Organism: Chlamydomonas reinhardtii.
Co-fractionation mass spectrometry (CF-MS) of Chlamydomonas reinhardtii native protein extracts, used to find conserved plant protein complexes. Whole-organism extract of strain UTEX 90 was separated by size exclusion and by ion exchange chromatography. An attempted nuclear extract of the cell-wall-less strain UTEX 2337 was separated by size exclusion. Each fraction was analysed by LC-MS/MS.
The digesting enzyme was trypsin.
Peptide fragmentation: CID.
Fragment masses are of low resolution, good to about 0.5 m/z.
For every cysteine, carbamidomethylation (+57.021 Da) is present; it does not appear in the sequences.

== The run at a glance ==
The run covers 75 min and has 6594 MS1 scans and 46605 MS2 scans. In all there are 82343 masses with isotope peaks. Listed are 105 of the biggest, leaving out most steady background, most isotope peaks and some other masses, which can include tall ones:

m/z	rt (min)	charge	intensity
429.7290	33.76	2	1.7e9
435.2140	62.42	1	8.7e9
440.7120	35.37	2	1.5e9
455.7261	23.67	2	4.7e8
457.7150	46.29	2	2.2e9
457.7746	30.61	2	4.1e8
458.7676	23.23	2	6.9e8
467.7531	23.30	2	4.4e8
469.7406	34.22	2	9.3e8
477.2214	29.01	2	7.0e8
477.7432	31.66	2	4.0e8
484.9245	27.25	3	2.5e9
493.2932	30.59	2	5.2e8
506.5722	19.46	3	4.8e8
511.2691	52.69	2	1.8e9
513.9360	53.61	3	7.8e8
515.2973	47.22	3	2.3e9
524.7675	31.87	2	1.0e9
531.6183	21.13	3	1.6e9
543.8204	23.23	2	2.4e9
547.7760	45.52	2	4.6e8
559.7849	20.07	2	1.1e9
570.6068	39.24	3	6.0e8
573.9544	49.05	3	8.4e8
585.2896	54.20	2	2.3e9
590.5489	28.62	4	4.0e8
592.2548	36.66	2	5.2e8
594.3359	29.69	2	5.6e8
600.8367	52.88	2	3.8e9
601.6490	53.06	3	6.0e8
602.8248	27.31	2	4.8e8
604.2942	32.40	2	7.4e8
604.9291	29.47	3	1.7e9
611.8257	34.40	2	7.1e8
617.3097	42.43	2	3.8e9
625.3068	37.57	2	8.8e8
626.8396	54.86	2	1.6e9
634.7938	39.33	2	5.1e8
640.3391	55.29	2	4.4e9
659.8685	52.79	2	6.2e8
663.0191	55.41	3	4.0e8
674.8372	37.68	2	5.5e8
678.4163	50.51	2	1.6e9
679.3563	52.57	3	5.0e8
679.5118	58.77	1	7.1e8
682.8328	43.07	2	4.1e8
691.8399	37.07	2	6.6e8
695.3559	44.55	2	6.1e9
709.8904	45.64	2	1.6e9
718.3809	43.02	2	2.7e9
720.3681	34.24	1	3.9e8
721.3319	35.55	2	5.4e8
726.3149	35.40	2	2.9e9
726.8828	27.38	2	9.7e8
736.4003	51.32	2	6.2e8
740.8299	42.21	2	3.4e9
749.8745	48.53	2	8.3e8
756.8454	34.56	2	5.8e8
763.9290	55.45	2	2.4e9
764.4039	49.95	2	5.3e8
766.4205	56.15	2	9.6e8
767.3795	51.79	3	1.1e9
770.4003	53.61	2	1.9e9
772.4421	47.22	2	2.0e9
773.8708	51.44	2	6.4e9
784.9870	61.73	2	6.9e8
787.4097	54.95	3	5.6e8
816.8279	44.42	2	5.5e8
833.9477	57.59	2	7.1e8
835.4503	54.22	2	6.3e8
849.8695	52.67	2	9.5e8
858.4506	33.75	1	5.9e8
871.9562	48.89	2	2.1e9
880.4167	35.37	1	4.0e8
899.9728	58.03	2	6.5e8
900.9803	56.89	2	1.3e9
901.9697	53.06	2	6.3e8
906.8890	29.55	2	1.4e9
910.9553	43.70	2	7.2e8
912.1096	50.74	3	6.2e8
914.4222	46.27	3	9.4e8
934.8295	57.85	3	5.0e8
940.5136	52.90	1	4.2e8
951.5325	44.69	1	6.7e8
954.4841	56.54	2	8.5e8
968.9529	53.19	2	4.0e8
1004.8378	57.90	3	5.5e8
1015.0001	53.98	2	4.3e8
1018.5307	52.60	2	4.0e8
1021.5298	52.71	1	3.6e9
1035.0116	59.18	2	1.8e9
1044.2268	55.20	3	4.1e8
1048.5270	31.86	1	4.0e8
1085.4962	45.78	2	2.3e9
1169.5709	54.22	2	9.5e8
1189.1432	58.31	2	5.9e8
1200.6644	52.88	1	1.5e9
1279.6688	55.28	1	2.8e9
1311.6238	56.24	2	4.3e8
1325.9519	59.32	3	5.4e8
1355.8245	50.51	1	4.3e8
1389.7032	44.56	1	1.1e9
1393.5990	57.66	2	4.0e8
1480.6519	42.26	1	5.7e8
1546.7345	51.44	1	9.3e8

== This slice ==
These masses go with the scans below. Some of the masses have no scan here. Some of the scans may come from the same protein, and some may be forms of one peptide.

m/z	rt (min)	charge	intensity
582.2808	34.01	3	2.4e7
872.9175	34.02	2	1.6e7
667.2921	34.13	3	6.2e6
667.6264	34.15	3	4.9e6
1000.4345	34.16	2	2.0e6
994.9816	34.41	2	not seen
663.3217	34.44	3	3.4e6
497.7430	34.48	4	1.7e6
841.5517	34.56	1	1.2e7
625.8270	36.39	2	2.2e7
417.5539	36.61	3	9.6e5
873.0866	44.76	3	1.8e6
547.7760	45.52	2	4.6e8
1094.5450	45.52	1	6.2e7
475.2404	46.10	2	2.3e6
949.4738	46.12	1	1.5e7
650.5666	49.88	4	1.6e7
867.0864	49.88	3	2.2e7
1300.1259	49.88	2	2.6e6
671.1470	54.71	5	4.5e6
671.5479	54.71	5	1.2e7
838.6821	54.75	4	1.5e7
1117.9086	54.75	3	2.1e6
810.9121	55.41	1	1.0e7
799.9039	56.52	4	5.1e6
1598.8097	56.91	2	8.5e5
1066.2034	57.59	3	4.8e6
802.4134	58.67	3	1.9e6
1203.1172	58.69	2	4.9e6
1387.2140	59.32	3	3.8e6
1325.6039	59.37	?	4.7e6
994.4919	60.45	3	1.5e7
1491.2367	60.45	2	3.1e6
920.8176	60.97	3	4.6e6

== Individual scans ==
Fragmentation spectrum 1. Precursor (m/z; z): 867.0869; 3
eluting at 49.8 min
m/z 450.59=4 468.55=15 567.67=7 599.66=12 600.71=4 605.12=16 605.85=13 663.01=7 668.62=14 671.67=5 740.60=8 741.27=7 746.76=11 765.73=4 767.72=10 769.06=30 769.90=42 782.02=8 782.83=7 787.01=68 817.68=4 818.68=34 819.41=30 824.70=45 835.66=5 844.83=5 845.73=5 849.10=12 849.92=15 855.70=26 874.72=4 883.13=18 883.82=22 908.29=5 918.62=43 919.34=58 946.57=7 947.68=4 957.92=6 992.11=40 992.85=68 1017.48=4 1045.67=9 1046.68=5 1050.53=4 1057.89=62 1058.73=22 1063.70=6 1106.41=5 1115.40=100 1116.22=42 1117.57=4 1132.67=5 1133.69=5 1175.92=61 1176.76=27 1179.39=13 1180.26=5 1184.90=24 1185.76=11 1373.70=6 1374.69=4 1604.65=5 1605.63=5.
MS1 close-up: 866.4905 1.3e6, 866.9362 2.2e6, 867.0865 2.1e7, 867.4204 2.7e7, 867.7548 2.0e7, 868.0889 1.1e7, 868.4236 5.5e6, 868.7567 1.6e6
Match: ELKDMFAEVGGVDRADVVTGYDGR
Est. probability: 0.99
From: Gbp1p (GBP1, Q39568)
Labelled peaks: 605.12: y11++ | 740.60: y14++ | 769.06: y15++ | 818.68: y16++ | 883.13: y17++ | 918.62: y18++ | 946.57: b8-H2O+ | 947.68: b8-H2O+ isotope | 992.11: y19++ | 1045.67: b20++ | 1057.89: y20++ | 1063.70: b9+ | 1115.40: y21++ | 1179.39: y22++ | 1184.90: b22++ | 1373.70: b13-H2O+ | 1374.69: b13-H2O+ isotope

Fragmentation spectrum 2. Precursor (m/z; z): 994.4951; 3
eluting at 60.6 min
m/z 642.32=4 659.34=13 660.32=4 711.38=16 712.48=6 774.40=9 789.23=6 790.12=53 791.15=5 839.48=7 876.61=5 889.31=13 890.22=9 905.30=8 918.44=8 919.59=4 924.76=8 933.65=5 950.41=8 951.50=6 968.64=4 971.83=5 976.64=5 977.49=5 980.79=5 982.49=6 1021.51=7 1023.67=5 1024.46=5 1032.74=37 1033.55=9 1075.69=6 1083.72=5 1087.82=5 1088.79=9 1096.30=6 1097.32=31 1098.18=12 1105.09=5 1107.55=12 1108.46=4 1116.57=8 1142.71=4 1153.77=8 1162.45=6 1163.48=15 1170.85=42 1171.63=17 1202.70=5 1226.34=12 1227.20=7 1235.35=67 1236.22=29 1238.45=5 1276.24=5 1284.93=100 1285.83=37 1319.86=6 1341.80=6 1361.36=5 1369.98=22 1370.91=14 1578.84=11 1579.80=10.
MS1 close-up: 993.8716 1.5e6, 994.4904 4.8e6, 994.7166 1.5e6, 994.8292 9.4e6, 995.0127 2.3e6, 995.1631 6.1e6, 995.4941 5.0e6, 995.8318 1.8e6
Match: GWGIVEFESPEEALHAIQTLN[Deamidated]GAELGGR
Est. probability: 0.80
From: Gbp1p (GBP1, Q39568), if the peptide is right
Labelled peaks: 659.34: y7+ | 660.32: y7+ isotope | 774.40: y8+ | 789.23: b7+ | 918.44: b8+ | 919.59: b8+ isotope | 933.65: b17++ | 1032.74: y20++ | 1097.32: y21++ | 1116.57: y11+ | 1170.85: y22++ | 1226.34: b23++ or y23-H2O++ | 1235.35: y23++ | 1284.93: y24++ | 1369.98: y26++

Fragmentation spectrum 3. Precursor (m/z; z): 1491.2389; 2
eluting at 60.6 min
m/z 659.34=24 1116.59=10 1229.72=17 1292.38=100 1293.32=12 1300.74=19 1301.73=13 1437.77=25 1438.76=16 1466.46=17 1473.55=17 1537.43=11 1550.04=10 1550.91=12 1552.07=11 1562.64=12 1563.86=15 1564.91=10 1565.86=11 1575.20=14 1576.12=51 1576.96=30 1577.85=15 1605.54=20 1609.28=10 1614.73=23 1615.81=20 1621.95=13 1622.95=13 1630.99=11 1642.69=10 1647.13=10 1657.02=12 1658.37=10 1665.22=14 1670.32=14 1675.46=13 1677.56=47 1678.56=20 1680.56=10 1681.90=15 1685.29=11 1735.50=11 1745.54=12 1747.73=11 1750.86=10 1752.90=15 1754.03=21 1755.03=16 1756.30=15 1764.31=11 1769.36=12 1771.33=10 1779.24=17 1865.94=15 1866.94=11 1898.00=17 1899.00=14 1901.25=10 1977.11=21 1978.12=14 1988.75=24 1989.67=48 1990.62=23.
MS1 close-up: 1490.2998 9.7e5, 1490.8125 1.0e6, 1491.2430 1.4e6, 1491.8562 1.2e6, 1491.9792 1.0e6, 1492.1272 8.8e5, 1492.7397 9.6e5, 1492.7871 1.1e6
Match: GWGIVEFESPEEALHAIQTLN[Deamidated]GAELGGR
Est. probability: 0.80
From: Gbp1p (GBP1, Q39568), if the peptide is right
Labelled peaks: 659.34: y7+ | 1116.59: y11+ | 1229.72: y12+ | 1300.74: y13+ | 1301.73: y13+ isotope | 1437.77: y14+ | 1438.76: y14+ isotope | 1550.91: y15+ | 1552.07: y15+ isotope | 1621.95: y16+ | 1622.95: y16+ isotope | 1681.90: b15+ | 1750.86: y17+ | 1752.90: b16+ | 1865.94: b17+ | 1866.94: b17+ isotope | 1977.11: y19+ | 1978.12: y19+ isotope

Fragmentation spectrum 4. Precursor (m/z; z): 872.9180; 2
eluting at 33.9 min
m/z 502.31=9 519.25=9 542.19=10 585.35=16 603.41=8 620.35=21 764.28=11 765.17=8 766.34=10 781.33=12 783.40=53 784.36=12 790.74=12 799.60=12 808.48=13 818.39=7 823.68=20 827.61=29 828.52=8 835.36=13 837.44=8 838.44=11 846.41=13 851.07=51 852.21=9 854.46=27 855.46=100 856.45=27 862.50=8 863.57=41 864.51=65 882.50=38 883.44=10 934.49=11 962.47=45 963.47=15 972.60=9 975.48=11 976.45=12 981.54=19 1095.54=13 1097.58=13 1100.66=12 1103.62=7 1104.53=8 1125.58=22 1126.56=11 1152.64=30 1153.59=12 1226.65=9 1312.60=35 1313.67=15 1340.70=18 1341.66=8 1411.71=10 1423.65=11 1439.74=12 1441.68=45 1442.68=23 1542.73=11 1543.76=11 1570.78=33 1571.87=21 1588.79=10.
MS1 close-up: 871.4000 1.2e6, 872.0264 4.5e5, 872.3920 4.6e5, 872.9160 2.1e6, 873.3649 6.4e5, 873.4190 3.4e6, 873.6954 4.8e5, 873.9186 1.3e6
Match: FRECGNVVYTNVMR
Est. probability: 0.99
From: Gbp1p (GBP1, Q39568)
Labelled peaks: 502.31: y4-NH3+ | 519.25: y4+ | 620.35: y5+ | 764.28: b6+ | 766.34: y6-NH3+ | 783.40: y6+ | 784.36: y6+ isotope | 799.60: y13++ | 846.41: b7-NH3+ | 882.50: y7+ | 883.44: y7+ isotope | 934.49: a8+ | 962.47: b8+ | 963.47: b8+ isotope | 981.54: y8+ | 1095.54: y9+ | 1097.58: a9+ | 1125.58: b9+ | 1126.56: b9+ isotope | 1152.64: y10+ | 1153.59: y10+ isotope | 1226.65: b10+ | 1312.60: y11+ | 1313.67: y11+ isotope | 1340.70: b11+ | 1341.66: b11+ isotope | 1411.71: a12+ | 1423.65: y12-H2O+ | 1439.74: b12+ | 1441.68: y12+ | 1442.68: y12+ isotope | 1542.73: a13+ | 1570.78: b13+ | 1571.87: b13+ isotope

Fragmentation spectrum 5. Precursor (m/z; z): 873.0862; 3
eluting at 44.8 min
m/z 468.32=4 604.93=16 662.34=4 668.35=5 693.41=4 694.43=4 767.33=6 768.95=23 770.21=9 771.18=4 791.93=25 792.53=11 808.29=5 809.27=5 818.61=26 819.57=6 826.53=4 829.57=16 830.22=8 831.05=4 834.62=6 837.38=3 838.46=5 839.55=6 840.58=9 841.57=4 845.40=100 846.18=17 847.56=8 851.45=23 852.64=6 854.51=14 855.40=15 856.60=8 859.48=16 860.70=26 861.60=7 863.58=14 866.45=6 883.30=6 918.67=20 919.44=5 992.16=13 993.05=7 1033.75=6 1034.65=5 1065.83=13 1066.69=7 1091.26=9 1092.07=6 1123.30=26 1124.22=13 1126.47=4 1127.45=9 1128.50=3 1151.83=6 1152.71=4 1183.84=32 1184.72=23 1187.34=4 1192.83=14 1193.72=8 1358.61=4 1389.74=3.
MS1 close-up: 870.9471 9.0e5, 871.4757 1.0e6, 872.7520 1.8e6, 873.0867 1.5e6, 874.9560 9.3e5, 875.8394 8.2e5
Match: ELKDM[Oxidation]FAEVGGVDRADVVTGYDGR via the M+2 peak
Est. probability: 0.99
From: Gbp1p (GBP1, Q39568)
Labelled peaks: 468.32: b4-H2O+ | 604.93: y11++ | 662.34: y12++ | 668.35: y6+ | 767.33: y7+ | 768.95: y15++ | 791.93: y22+++ | 818.61: y16++ | 829.57: y23+++ | 851.45: b7+ | 852.64: b7+ isotope | 918.67: y18++ | 992.16: y19++ | 1065.83: y20++ | 1123.30: y21++ | 1183.84: b22-H2O++ | 1187.34: y22++ | 1192.83: b22++

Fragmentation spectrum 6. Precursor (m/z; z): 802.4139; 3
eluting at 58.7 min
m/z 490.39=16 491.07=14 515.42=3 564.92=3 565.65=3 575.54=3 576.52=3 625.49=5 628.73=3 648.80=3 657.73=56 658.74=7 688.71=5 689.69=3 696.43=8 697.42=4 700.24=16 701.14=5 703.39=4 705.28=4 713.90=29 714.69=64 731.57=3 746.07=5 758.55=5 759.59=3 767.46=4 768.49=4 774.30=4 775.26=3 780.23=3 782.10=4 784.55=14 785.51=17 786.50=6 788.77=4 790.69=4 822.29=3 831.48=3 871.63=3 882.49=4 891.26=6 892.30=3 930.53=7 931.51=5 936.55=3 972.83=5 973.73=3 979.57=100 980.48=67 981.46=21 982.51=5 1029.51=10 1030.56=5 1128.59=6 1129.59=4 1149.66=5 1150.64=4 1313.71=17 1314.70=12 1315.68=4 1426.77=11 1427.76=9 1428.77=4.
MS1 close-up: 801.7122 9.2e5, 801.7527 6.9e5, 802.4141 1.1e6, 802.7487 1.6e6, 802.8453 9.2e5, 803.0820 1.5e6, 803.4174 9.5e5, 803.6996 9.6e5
Match: ATGESSGLQVVVQGIPWAYTWR
Est. probability: 0.99
From: Gbp1p (GBP1, Q39568)
Labelled peaks: 490.39: y7++ | 564.92: b12++ | 625.49: y4+ | 657.73: b14++ | 696.43: y5+ | 697.42: y5+ isotope | 703.39: b8+ | 713.90: b15++ | 831.48: b9+ | 882.49: y6+ | 930.53: b10+ | 979.57: y7+ | 980.48: y7+ isotope | 1029.51: b11+ | 1030.56: b11+ isotope | 1128.59: b12+ | 1129.59: b12+ isotope | 1149.66: y9+ | 1150.64: y9+ isotope | 1313.71: b14+ | 1314.70: b14+ isotope | 1426.77: b15+ | 1427.76: b15+ isotope

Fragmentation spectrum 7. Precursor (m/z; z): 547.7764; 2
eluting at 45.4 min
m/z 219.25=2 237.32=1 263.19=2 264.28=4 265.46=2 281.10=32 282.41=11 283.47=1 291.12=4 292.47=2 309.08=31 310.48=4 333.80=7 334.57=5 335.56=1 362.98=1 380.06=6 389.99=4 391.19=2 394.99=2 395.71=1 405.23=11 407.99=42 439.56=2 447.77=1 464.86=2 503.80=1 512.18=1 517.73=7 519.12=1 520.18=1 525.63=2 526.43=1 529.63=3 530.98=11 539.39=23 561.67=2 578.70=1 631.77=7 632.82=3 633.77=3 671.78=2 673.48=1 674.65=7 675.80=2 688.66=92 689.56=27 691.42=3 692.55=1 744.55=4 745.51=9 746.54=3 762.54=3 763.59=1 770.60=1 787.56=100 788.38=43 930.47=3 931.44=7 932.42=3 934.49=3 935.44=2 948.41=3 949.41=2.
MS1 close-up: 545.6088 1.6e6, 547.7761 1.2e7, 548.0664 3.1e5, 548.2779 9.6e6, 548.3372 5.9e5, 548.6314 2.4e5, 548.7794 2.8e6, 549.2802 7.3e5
Match: CFVGNLAWK
Est. probability: 0.99
From: Gbp1p (GBP1, Q39568)
Labelled peaks: 517.73: y4+ | 631.77: y5+ | 632.82: y5+ isotope | 674.65: b6-NH3+ | 675.80: b6-NH3+ isotope | 688.66: y6+ | 689.56: y6+ isotope | 691.42: b6+ | 692.55: b6+ isotope | 744.55: b7-H2O+ | 745.51: b7-NH3+ | 746.54: b7-NH3+ isotope | 762.54: b7+ | 763.59: b7+ isotope | 787.56: y7+ | 788.38: y7+ isotope

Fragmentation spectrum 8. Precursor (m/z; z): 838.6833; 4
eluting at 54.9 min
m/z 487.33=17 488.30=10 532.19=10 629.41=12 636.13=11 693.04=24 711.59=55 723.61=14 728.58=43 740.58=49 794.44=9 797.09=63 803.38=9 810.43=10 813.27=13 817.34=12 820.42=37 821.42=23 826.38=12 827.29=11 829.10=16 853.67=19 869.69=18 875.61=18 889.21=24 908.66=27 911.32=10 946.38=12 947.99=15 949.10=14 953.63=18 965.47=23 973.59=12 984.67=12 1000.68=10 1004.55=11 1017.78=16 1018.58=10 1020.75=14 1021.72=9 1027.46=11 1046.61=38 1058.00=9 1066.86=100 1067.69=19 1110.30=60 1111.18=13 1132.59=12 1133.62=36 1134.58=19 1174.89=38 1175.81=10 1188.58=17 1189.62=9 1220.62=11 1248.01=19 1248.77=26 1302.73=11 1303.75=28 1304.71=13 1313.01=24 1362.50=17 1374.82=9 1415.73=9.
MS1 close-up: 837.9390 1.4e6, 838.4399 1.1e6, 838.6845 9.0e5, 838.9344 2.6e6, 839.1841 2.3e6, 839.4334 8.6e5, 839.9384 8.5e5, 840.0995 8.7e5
Match: SKGWGIVEFESPEEALHAIQTLNGAELGGRR
Est. probability: 0.99
From: Gbp1p (GBP1, Q39568)
Labelled peaks: 629.41: b6+ | 693.04: y13++ | 711.59: y20+++ | 728.58: b7+ or y14++ | 740.58: y21+++ | 797.09: y15++ | 853.67: y16++ | 875.61: y24+++ | 908.66: y25+++ | 946.38: y26+++ | 953.63: y18++ | 965.47: y27+++ | 984.67: b18++ | 1004.55: b9+ | 1027.46: y28+++ | 1046.61: y29+++ | 1066.86: y20++ | 1110.30: y21++ | 1133.62: b10+ | 1134.58: b10+ isotope | 1174.89: y22++ | 1220.62: b11+ | 1248.01: y23++ | 1313.01: y24++ | 1362.50: y25++

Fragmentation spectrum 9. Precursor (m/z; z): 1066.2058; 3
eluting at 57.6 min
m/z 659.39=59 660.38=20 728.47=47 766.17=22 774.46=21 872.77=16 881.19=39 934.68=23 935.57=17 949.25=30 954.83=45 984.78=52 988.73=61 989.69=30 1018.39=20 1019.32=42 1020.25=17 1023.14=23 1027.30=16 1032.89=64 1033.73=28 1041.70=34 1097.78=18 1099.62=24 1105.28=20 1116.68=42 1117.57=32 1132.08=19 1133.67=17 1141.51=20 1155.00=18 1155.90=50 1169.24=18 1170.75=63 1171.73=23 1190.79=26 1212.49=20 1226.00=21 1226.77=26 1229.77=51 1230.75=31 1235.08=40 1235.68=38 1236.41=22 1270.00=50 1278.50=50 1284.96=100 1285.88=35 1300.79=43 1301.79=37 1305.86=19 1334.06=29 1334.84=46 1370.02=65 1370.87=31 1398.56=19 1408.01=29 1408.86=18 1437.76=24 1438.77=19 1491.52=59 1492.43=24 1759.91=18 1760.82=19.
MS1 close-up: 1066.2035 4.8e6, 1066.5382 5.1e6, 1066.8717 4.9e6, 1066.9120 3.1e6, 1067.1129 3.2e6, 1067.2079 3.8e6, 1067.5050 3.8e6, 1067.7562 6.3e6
Compared with scan 8, the neutral mass is about 155.11 Da lighter. Recurring here: scan 8's b10+ and b18++. Shifted by that mass, divided by the ion's charge: scan 8's y21++ to 1032.89 (y20++ here), y23++ to 1170.75 (y22++ here), y24++ to 1235.08 (y23++ here), y25++ to 1284.96 (y24++ here).
Match: SKGWGIVEFESPEEALHAIQTLN[Deamidated]GAELGGR
Est. probability: 0.95
From: Gbp1p (GBP1, Q39568)
Labelled peaks: 659.39: y7+ | 660.38: y7+ isotope | 728.47: b7+ | 774.46: y8+ | 949.25: b17++ | 984.78: b18++ | 988.73: y10+ | 989.69: y10+ isotope | 1032.89: y20++ | 1099.62: y11-NH3+ | 1105.28: b20++ | 1116.68: y11+ | 1117.57: y11+ isotope | 1133.67: b10+ | 1155.90: b21++ | 1170.75: y22++ | 1212.49: b22++ | 1229.77: y12+ | 1230.75: y12+ isotope | 1235.08: y23++ | 1270.00: b23++ | 1284.96: y24++ | 1300.79: y13+ | 1301.79: y13+ isotope | 1334.06: b25++ | 1370.02: y26++ | 1398.56: b26++ | 1437.76: y14+ | 1438.77: y14+ isotope | 1491.52: y28++ | 1759.91: b16+ | 1760.82: b16+ isotope

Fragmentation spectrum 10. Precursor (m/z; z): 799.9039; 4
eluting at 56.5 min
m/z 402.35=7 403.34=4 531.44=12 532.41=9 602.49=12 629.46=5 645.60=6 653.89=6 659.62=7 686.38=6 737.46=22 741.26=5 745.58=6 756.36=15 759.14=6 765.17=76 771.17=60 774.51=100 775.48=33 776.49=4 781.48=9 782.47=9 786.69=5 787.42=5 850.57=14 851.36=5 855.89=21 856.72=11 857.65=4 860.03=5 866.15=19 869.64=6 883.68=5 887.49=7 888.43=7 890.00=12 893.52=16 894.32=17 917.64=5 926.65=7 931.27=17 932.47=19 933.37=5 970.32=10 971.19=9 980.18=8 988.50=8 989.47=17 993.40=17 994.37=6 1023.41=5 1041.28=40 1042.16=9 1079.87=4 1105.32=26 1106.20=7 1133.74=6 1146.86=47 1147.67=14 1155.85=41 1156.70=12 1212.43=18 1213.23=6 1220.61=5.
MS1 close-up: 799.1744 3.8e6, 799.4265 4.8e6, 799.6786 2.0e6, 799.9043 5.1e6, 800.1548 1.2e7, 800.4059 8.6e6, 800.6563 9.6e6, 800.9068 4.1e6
The same neutral mass as scan 9, in a different charge state. Shared peaks include scan 9's b10+, b20++, b21++, b22++, y8+ and y10+.
Match: SKGWGIVEFESPEEALHAIQTLN[Deamidated]GAELGGR
Est. probability: 0.95
From: Gbp1p (GBP1, Q39568)
Labelled peaks: 402.35: y4+ | 531.44: y5+ | 602.49: y6+ | 629.46: b6+ | 737.46: b20+++ | 771.17: b21+++ | 774.51: y8+ | 775.48: y8+ isotope | 866.15: b24+++ | 869.64: y9-H2O+ | 887.49: y9+ | 988.50: y10+ | 989.47: y19++ or b28+++ | 1041.28: b19++ | 1105.32: b20++ | 1133.74: b10+ | 1146.86: b21-H2O++ | 1155.85: b21++ | 1212.43: b22++ | 1220.61: b11+

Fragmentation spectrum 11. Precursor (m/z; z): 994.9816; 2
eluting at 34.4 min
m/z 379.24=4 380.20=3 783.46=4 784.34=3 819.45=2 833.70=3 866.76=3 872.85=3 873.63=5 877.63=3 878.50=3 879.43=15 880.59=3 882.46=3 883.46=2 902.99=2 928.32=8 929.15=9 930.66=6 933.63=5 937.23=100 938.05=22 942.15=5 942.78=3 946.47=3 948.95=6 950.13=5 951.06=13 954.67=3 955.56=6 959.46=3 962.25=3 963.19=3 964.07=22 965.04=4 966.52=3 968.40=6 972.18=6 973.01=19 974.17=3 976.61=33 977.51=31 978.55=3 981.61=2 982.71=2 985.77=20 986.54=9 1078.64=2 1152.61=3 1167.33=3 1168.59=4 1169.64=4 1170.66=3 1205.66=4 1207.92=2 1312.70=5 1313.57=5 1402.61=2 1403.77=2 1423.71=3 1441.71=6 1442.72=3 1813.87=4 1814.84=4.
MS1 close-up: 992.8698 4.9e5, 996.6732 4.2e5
Match: DKFRECGNVVYTNVMR via the M+1 peak
Est. probability: 0.99
From: Gbp1p (GBP1, Q39568)
Labelled peaks: 783.46: y6+ | 819.45: b6-NH3+ | 882.46: y7+ | 937.23: y15++ | 981.61: y8+ | 985.77: precursor-H2O++ | 1152.61: y10+ | 1205.66: b10+ | 1312.70: y11+ | 1313.57: y11+ isotope | 1423.71: y12-H2O+ | 1813.87: b15+ | 1814.84: b15+ isotope

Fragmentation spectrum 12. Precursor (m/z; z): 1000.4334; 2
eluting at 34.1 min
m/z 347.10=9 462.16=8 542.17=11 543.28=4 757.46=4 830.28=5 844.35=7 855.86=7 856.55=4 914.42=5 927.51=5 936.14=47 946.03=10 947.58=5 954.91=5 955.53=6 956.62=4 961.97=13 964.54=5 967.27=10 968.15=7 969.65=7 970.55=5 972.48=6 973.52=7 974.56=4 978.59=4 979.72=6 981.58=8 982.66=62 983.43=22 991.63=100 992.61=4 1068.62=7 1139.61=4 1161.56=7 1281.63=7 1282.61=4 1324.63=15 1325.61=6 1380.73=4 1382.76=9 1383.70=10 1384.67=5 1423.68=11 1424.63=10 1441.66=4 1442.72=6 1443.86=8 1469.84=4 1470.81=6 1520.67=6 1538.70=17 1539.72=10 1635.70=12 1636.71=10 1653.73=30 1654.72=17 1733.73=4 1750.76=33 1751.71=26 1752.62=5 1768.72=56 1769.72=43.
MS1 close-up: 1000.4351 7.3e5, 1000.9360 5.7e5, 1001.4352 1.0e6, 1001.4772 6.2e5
Match: ECGNVVYTNVMRDDDGR
Est. probability: 0.99
From: Gbp1p (GBP1, Q39568)
Labelled peaks: 347.10: b3+ or y3+ | 462.16: y4+ | 542.17: b5-H2O+ | 855.86: y15++ | 936.14: y16++ | 991.63: precursor-H2O++ | 1161.56: y10-NH3+ | 1324.63: y11-NH3+ | 1325.61: y11-NH3+ isotope | 1423.68: b12+ | 1424.63: b12+ isotope | 1520.67: b13-H2O+ | 1538.70: b13+ | 1539.72: y13+ | 1635.70: b14-H2O+ | 1653.73: y14+ or b14+ | 1750.76: b15-H2O+ | 1768.72: b15+ | 1769.72: b15+ isotope

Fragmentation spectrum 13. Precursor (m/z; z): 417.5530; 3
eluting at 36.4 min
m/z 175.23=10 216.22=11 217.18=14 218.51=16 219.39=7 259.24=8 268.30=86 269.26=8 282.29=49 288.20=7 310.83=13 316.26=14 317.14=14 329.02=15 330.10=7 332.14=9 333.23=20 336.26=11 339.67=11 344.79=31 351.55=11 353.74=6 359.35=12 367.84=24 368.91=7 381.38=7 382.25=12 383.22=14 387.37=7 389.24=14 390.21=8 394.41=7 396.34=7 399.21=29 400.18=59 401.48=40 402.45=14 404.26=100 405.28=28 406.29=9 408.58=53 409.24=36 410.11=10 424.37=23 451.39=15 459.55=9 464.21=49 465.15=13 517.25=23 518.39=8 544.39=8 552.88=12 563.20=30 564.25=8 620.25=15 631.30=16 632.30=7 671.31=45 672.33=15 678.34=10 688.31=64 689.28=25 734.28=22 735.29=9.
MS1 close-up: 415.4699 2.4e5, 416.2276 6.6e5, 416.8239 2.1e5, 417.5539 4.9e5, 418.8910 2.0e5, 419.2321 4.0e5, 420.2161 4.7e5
Against scan 7, the neutral mass is about 156.10 Da heavier. Recurring here: scan 7's y4+, y5+ and y6+.
Match: RCFVGNLAWK
Est. probability: 0.99
From: Gbp1p (GBP1, Q39568)
Labelled peaks: 259.24: y4++ | 282.29: b4++ | 310.83: b5++ | 316.26: y5++ | 333.23: y2+ | 344.79: y6++ | 367.84: b6++ | 394.41: y7++ | 404.26: y3+ | 405.28: y3+ isotope | 424.37: b7++ | 464.21: b3+ | 465.15: b3+ isotope | 517.25: y4+ | 518.39: y4+ isotope | 552.88: b9++ | 563.20: b4+ | 564.25: b4+ isotope | 620.25: b5+ | 631.30: y5+ | 632.30: y5+ isotope | 688.31: y6+ | 689.28: y6+ isotope | 734.28: b6+ | 735.29: b6+ isotope

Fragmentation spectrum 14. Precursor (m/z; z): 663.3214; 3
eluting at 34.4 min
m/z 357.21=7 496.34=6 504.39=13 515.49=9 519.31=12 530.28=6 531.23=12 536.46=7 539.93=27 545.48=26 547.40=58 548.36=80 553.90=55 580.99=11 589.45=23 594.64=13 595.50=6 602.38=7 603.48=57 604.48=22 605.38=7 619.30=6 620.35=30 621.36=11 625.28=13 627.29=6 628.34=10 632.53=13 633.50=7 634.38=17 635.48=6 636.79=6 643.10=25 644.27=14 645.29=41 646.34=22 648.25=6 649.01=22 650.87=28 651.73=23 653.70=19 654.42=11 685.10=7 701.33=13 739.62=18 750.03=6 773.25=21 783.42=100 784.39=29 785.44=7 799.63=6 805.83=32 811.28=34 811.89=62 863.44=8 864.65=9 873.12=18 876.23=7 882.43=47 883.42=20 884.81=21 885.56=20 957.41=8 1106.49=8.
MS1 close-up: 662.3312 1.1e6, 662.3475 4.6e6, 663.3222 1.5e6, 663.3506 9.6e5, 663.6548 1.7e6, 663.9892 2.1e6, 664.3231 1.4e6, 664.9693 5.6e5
Compared with scan 4, this peptide measures about 243.12 Da heavier. The peaks in common include scan 4's y4+, y5+, y6+, y7+ and y13++.
Match: DKFRECGNVVYTNVMR
Est. probability: 0.99
From: Gbp1p (GBP1, Q39568)
Labelled peaks: 504.39: b8++ | 519.31: y4+ | 530.28: b4-NH3+ | 547.40: b4+ | 548.36: y9++ | 553.90: b9++ | 602.38: y5-H2O+ | 603.48: b10++ | 620.35: y5+ | 621.36: y5+ isotope | 625.28: y15+++ | 685.10: b11++ | 783.42: y6+ | 784.39: y6+ isotope | 799.63: y13++ | 873.12: y14++ | 882.43: y7+ | 883.42: y7+ isotope | 1106.49: b9+

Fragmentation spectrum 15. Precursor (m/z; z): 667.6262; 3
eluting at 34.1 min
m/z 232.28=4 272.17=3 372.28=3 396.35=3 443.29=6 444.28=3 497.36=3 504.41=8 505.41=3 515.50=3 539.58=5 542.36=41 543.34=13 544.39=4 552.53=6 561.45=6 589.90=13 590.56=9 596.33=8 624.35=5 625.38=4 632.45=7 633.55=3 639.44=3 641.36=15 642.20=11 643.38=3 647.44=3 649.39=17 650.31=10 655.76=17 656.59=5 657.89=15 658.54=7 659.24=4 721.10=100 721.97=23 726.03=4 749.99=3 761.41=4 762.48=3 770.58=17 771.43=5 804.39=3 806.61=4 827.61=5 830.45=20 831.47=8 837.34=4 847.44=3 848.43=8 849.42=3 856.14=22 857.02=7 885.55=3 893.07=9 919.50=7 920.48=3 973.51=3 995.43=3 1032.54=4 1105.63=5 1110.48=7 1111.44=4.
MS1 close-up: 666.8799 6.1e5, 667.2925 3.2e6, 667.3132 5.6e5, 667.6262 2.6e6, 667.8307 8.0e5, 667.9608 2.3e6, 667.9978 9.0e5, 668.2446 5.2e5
Match: ECGNVVYTNVMRDDDGR via the M+1 peak
Est. probability: 0.99
From: Gbp1p (GBP1, Q39568)
Labelled peaks: 232.28: y2+ | 542.36: b5-H2O+ | 543.34: b5-H2O+ isotope | 589.90: y10++ | 641.36: b6-H2O+ | 659.24: b6+ | 721.10: y12++ | 770.58: y13++ | 804.39: b7-H2O+ | 856.14: y15++

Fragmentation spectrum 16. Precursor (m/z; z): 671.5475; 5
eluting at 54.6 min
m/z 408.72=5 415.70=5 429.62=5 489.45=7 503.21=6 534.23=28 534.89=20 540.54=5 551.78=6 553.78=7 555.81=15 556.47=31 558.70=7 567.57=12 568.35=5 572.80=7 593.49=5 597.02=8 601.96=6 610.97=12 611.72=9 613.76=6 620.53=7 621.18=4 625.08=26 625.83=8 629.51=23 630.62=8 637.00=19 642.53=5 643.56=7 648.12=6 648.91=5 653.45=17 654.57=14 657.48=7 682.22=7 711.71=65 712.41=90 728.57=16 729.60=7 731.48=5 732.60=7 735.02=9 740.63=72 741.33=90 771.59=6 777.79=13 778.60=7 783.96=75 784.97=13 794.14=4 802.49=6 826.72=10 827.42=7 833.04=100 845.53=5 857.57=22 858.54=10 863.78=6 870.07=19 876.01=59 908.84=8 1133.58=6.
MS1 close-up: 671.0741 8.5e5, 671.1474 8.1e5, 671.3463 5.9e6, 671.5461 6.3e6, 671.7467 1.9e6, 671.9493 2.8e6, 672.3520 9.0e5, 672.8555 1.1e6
Match: unidentified

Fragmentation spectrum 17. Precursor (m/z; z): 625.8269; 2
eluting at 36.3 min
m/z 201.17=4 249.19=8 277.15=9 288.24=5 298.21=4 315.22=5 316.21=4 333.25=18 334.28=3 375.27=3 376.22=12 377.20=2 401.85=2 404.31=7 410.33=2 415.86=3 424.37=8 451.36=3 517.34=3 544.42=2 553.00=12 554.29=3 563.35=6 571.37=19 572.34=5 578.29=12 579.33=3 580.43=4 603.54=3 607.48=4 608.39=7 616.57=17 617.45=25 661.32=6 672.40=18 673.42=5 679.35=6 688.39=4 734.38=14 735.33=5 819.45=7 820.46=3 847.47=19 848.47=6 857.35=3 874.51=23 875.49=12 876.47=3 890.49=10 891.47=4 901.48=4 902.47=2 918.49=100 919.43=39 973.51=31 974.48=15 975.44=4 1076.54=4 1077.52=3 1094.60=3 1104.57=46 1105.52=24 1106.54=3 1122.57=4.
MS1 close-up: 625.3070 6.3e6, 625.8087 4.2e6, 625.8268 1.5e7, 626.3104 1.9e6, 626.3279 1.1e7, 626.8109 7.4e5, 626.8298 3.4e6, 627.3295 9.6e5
The same neutral mass as scan 13, in a different charge state and at about the same time. The peaks in common include scan 13's b4+, b6+, b7++, b9++, y2+, y3+, y4+ and y6+.
Match: RCFVGNLAWK
Est. probability: 0.99
From: Gbp1p (GBP1, Q39568)
Labelled peaks: 315.22: y2-H2O+ | 333.25: y2+ | 404.31: y3+ | 424.37: b7++ | 517.34: y4+ | 553.00: b9++ | 563.35: b4+ | 688.39: y6+ | 734.38: b6+ | 735.33: b6+ isotope | 819.45: a7+ | 847.47: b7+ | 848.47: b7+ isotope | 890.49: a8+ | 901.48: b8-NH3+ | 902.47: b8-NH3+ isotope | 918.49: b8+ | 919.43: b8+ isotope | 1094.60: y9+ | 1104.57: b9+ | 1105.52: b9+ isotope

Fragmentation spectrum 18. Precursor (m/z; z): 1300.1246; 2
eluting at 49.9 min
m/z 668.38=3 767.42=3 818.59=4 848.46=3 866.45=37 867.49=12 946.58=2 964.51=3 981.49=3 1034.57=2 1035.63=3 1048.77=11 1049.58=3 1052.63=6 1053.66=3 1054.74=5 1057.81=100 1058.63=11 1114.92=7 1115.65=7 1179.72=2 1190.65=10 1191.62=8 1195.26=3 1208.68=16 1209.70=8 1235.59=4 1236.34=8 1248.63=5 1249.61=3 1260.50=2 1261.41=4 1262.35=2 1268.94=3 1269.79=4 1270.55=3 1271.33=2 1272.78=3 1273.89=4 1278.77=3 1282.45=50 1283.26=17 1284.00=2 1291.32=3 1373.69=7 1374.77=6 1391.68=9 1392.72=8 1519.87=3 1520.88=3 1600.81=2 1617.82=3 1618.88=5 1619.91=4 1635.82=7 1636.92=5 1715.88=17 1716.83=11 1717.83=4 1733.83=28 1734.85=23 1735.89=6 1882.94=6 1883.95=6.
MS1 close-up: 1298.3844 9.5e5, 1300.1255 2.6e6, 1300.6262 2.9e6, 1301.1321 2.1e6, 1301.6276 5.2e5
Match: ELKDMFAEVGGVDRADVVTGYDGR
Est. probability: 0.90
From: Gbp1p (GBP1, Q39568)
Labelled peaks: 668.38: y6+ | 767.42: y7+ | 848.46: y8-H2O+ | 866.45: y8+ | 867.49: y8+ isotope | 946.58: b8-H2O+ | 981.49: y9+ | 1034.57: y10-H2O+ | 1048.77: y20-H2O++ | 1052.63: y10+ | 1053.66: y10+ isotope | 1057.81: y20++ | 1190.65: y11-H2O+ | 1208.68: y11+ | 1209.70: y11+ isotope | 1235.59: y23++ | 1248.63: a12+ | 1291.32: precursor-H2O++ | 1373.69: b13-H2O+ | 1391.68: b13+ | 1392.72: b13+ isotope | 1600.81: b15-H2O+ | 1617.82: y16-H2O+ | 1635.82: y16+ | 1636.92: y16+ isotope | 1715.88: b16-H2O+ | 1733.83: b16+ | 1734.85: b16+ isotope

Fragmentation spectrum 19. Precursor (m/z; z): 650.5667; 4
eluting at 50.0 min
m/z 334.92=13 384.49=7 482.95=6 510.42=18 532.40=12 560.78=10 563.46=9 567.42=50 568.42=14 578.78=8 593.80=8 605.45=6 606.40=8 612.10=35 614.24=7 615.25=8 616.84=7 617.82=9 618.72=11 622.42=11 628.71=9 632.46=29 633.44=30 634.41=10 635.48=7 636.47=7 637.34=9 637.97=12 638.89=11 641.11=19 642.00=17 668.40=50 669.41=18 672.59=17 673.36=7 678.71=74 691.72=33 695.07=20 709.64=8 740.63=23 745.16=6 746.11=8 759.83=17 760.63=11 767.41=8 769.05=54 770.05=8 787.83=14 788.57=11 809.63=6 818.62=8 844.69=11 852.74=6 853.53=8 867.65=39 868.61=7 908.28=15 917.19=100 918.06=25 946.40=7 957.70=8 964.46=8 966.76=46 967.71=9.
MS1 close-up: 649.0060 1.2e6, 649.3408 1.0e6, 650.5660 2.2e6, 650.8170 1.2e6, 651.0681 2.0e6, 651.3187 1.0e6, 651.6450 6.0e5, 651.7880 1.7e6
Match: ELKDMFAEVGGVDRADVVTGYDGR
Est. probability: 0.99
From: Gbp1p (GBP1, Q39568)
Labelled peaks: 334.92: y6++ | 384.49: y7++ | 482.95: b8++ | 510.42: y4+ | 532.40: b9++ | 567.42: y5+ | 568.42: y5+ isotope | 612.10: b17+++ | 668.40: y6+ | 669.41: y6+ isotope | 678.71: b19+++ | 740.63: y14++ | 767.41: y7+ | 769.05: y15++ | 867.65: b16++ | 917.19: b17++ | 957.70: b18-H2O++ | 966.76: b18++

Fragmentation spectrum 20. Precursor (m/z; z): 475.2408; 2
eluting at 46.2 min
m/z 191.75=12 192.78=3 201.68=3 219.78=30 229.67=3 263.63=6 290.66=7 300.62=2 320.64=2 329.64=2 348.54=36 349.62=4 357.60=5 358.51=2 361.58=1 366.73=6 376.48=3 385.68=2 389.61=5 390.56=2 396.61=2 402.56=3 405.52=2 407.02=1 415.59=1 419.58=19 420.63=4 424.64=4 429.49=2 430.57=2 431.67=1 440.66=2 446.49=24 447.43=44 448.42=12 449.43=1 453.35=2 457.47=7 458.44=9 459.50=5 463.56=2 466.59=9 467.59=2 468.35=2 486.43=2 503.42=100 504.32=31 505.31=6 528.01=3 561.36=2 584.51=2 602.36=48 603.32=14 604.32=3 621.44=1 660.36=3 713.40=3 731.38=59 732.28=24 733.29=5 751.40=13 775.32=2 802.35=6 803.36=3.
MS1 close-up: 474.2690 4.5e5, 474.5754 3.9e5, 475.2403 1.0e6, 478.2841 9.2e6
Match: FAEVGGVDR
Est. probability: 0.99
From: Gbp1p (GBP1, Q39568)
Labelled peaks: 348.54: b3+ | 446.49: y4+ | 447.43: b4+ | 448.42: b4+ isotope | 466.59: precursor-H2O++ | 503.42: y5+ | 602.36: y6+ | 603.32: y6+ isotope | 660.36: b7+ | 713.40: y7-H2O+ | 731.38: y7+ | 732.28: y7+ isotope

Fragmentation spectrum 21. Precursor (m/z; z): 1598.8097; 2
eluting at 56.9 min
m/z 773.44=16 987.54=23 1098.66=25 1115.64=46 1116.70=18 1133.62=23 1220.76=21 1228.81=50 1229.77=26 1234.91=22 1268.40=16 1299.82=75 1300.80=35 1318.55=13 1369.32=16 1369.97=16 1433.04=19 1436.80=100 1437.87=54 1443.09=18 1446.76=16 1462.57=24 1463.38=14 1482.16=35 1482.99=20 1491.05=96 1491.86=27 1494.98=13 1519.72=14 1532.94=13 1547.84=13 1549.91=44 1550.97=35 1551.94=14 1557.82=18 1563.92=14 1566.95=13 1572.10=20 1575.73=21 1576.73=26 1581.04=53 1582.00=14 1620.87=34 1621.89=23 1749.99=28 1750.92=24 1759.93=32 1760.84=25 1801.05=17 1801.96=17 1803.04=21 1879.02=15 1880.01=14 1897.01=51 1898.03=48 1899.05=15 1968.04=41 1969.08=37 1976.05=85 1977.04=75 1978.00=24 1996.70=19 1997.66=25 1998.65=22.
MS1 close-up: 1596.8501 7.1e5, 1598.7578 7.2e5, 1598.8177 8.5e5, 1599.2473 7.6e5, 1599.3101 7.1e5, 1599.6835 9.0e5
Match: SKGWGIVEFESPEEALHAIQTLNGAELGGR via the M+1 peak
Est. probability: 0.99
From: Gbp1p (GBP1, Q39568)
Labelled peaks: 773.44: y8+ | 987.54: y10+ or b9-NH3+ | 1098.66: y11-NH3+ | 1115.64: y11+ | 1116.70: y11+ isotope | 1133.62: b10+ | 1220.76: b11+ | 1228.81: y12+ | 1229.77: y12+ isotope | 1234.91: y23++ | 1299.82: y13+ | 1300.80: y13+ isotope | 1369.32: y26++ | 1436.80: y14+ | 1437.87: y14+ isotope | 1446.76: b13+ | 1462.57: y27++ | 1491.05: y28++ | 1547.84: a14+ | 1549.91: y15+ | 1550.97: y15+ isotope | 1557.82: b14-H2O+ | 1575.73: b14+ | 1620.87: y16+ | 1621.89: y16+ isotope | 1749.99: y17+ | 1750.92: y17+ isotope | 1759.93: b16+ | 1760.84: b16+ isotope | 1879.02: y18+ | 1880.01: y18+ isotope | 1897.01: b17+ | 1898.03: b17+ isotope | 1968.04: b18+ | 1969.08: b18+ isotope | 1976.05: y19+ | 1977.04: y19+ isotope

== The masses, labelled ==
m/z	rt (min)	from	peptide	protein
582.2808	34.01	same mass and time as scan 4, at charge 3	FRECGNVVYTNVMR	GBP1
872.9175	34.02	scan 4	FRECGNVVYTNVMR	GBP1
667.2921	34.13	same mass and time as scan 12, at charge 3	ECGNVVYTNVMRDDDGR	GBP1
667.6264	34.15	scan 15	ECGNVVYTNVMRDDDGR via the M+1 peak	GBP1
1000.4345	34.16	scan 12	ECGNVVYTNVMRDDDGR	GBP1
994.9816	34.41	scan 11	DKFRECGNVVYTNVMR via the M+1 peak	GBP1
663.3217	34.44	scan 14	DKFRECGNVVYTNVMR	GBP1
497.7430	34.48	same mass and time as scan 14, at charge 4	DKFRECGNVVYTNVMR	GBP1
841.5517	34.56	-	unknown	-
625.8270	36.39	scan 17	RCFVGNLAWK	GBP1
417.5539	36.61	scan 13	RCFVGNLAWK	GBP1
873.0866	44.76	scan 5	ELKDM[Oxidation]FAEVGGVDRADVVTGYDGR via the M+2 peak	GBP1
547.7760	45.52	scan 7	CFVGNLAWK	GBP1
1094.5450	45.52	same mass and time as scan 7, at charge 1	CFVGNLAWK	GBP1
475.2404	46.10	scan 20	FAEVGGVDR	GBP1
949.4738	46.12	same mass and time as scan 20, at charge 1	FAEVGGVDR	GBP1
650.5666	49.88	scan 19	ELKDMFAEVGGVDRADVVTGYDGR	GBP1
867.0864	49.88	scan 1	ELKDMFAEVGGVDRADVVTGYDGR	GBP1
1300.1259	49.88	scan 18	ELKDMFAEVGGVDRADVVTGYDGR	GBP1
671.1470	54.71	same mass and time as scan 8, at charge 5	SKGWGIVEFESPEEALHAIQTLNGAELGGRR	GBP1
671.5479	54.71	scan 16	unknown	-
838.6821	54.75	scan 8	SKGWGIVEFESPEEALHAIQTLNGAELGGRR	GBP1
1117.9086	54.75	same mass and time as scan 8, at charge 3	SKGWGIVEFESPEEALHAIQTLNGAELGGRR	GBP1
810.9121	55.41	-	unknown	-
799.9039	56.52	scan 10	SKGWGIVEFESPEEALHAIQTLN[Deamidated]GAELGGR	GBP1
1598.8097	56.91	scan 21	SKGWGIVEFESPEEALHAIQTLNGAELGGR via the M+1 peak	GBP1
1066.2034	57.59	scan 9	SKGWGIVEFESPEEALHAIQTLN[Deamidated]GAELGGR	GBP1
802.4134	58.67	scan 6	ATGESSGLQVVVQGIPWAYTWR	GBP1
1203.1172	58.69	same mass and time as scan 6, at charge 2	ATGESSGLQVVVQGIPWAYTWR	GBP1
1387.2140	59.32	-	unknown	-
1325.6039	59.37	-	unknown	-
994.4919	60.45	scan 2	GWGIVEFESPEEALHAIQTLN[Deamidated]GAELGGR (uncertain)	GBP1, if the peptide is right
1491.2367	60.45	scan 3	GWGIVEFESPEEALHAIQTLN[Deamidated]GAELGGR (uncertain)	GBP1, if the peptide is right
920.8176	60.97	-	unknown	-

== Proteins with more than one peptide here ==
- Scans 1, 4, 5, 6, 7, 8, 9, 10, 11, 12, 13, 14, 15, 17, 18, 19, 20 and 21: 10 peptides of Gbp1p (GBP1, Q39568). These scans cover residues 12-21, 29-80 and 136-181 of its 221 residues. Scans 2 and 3 may belong here too.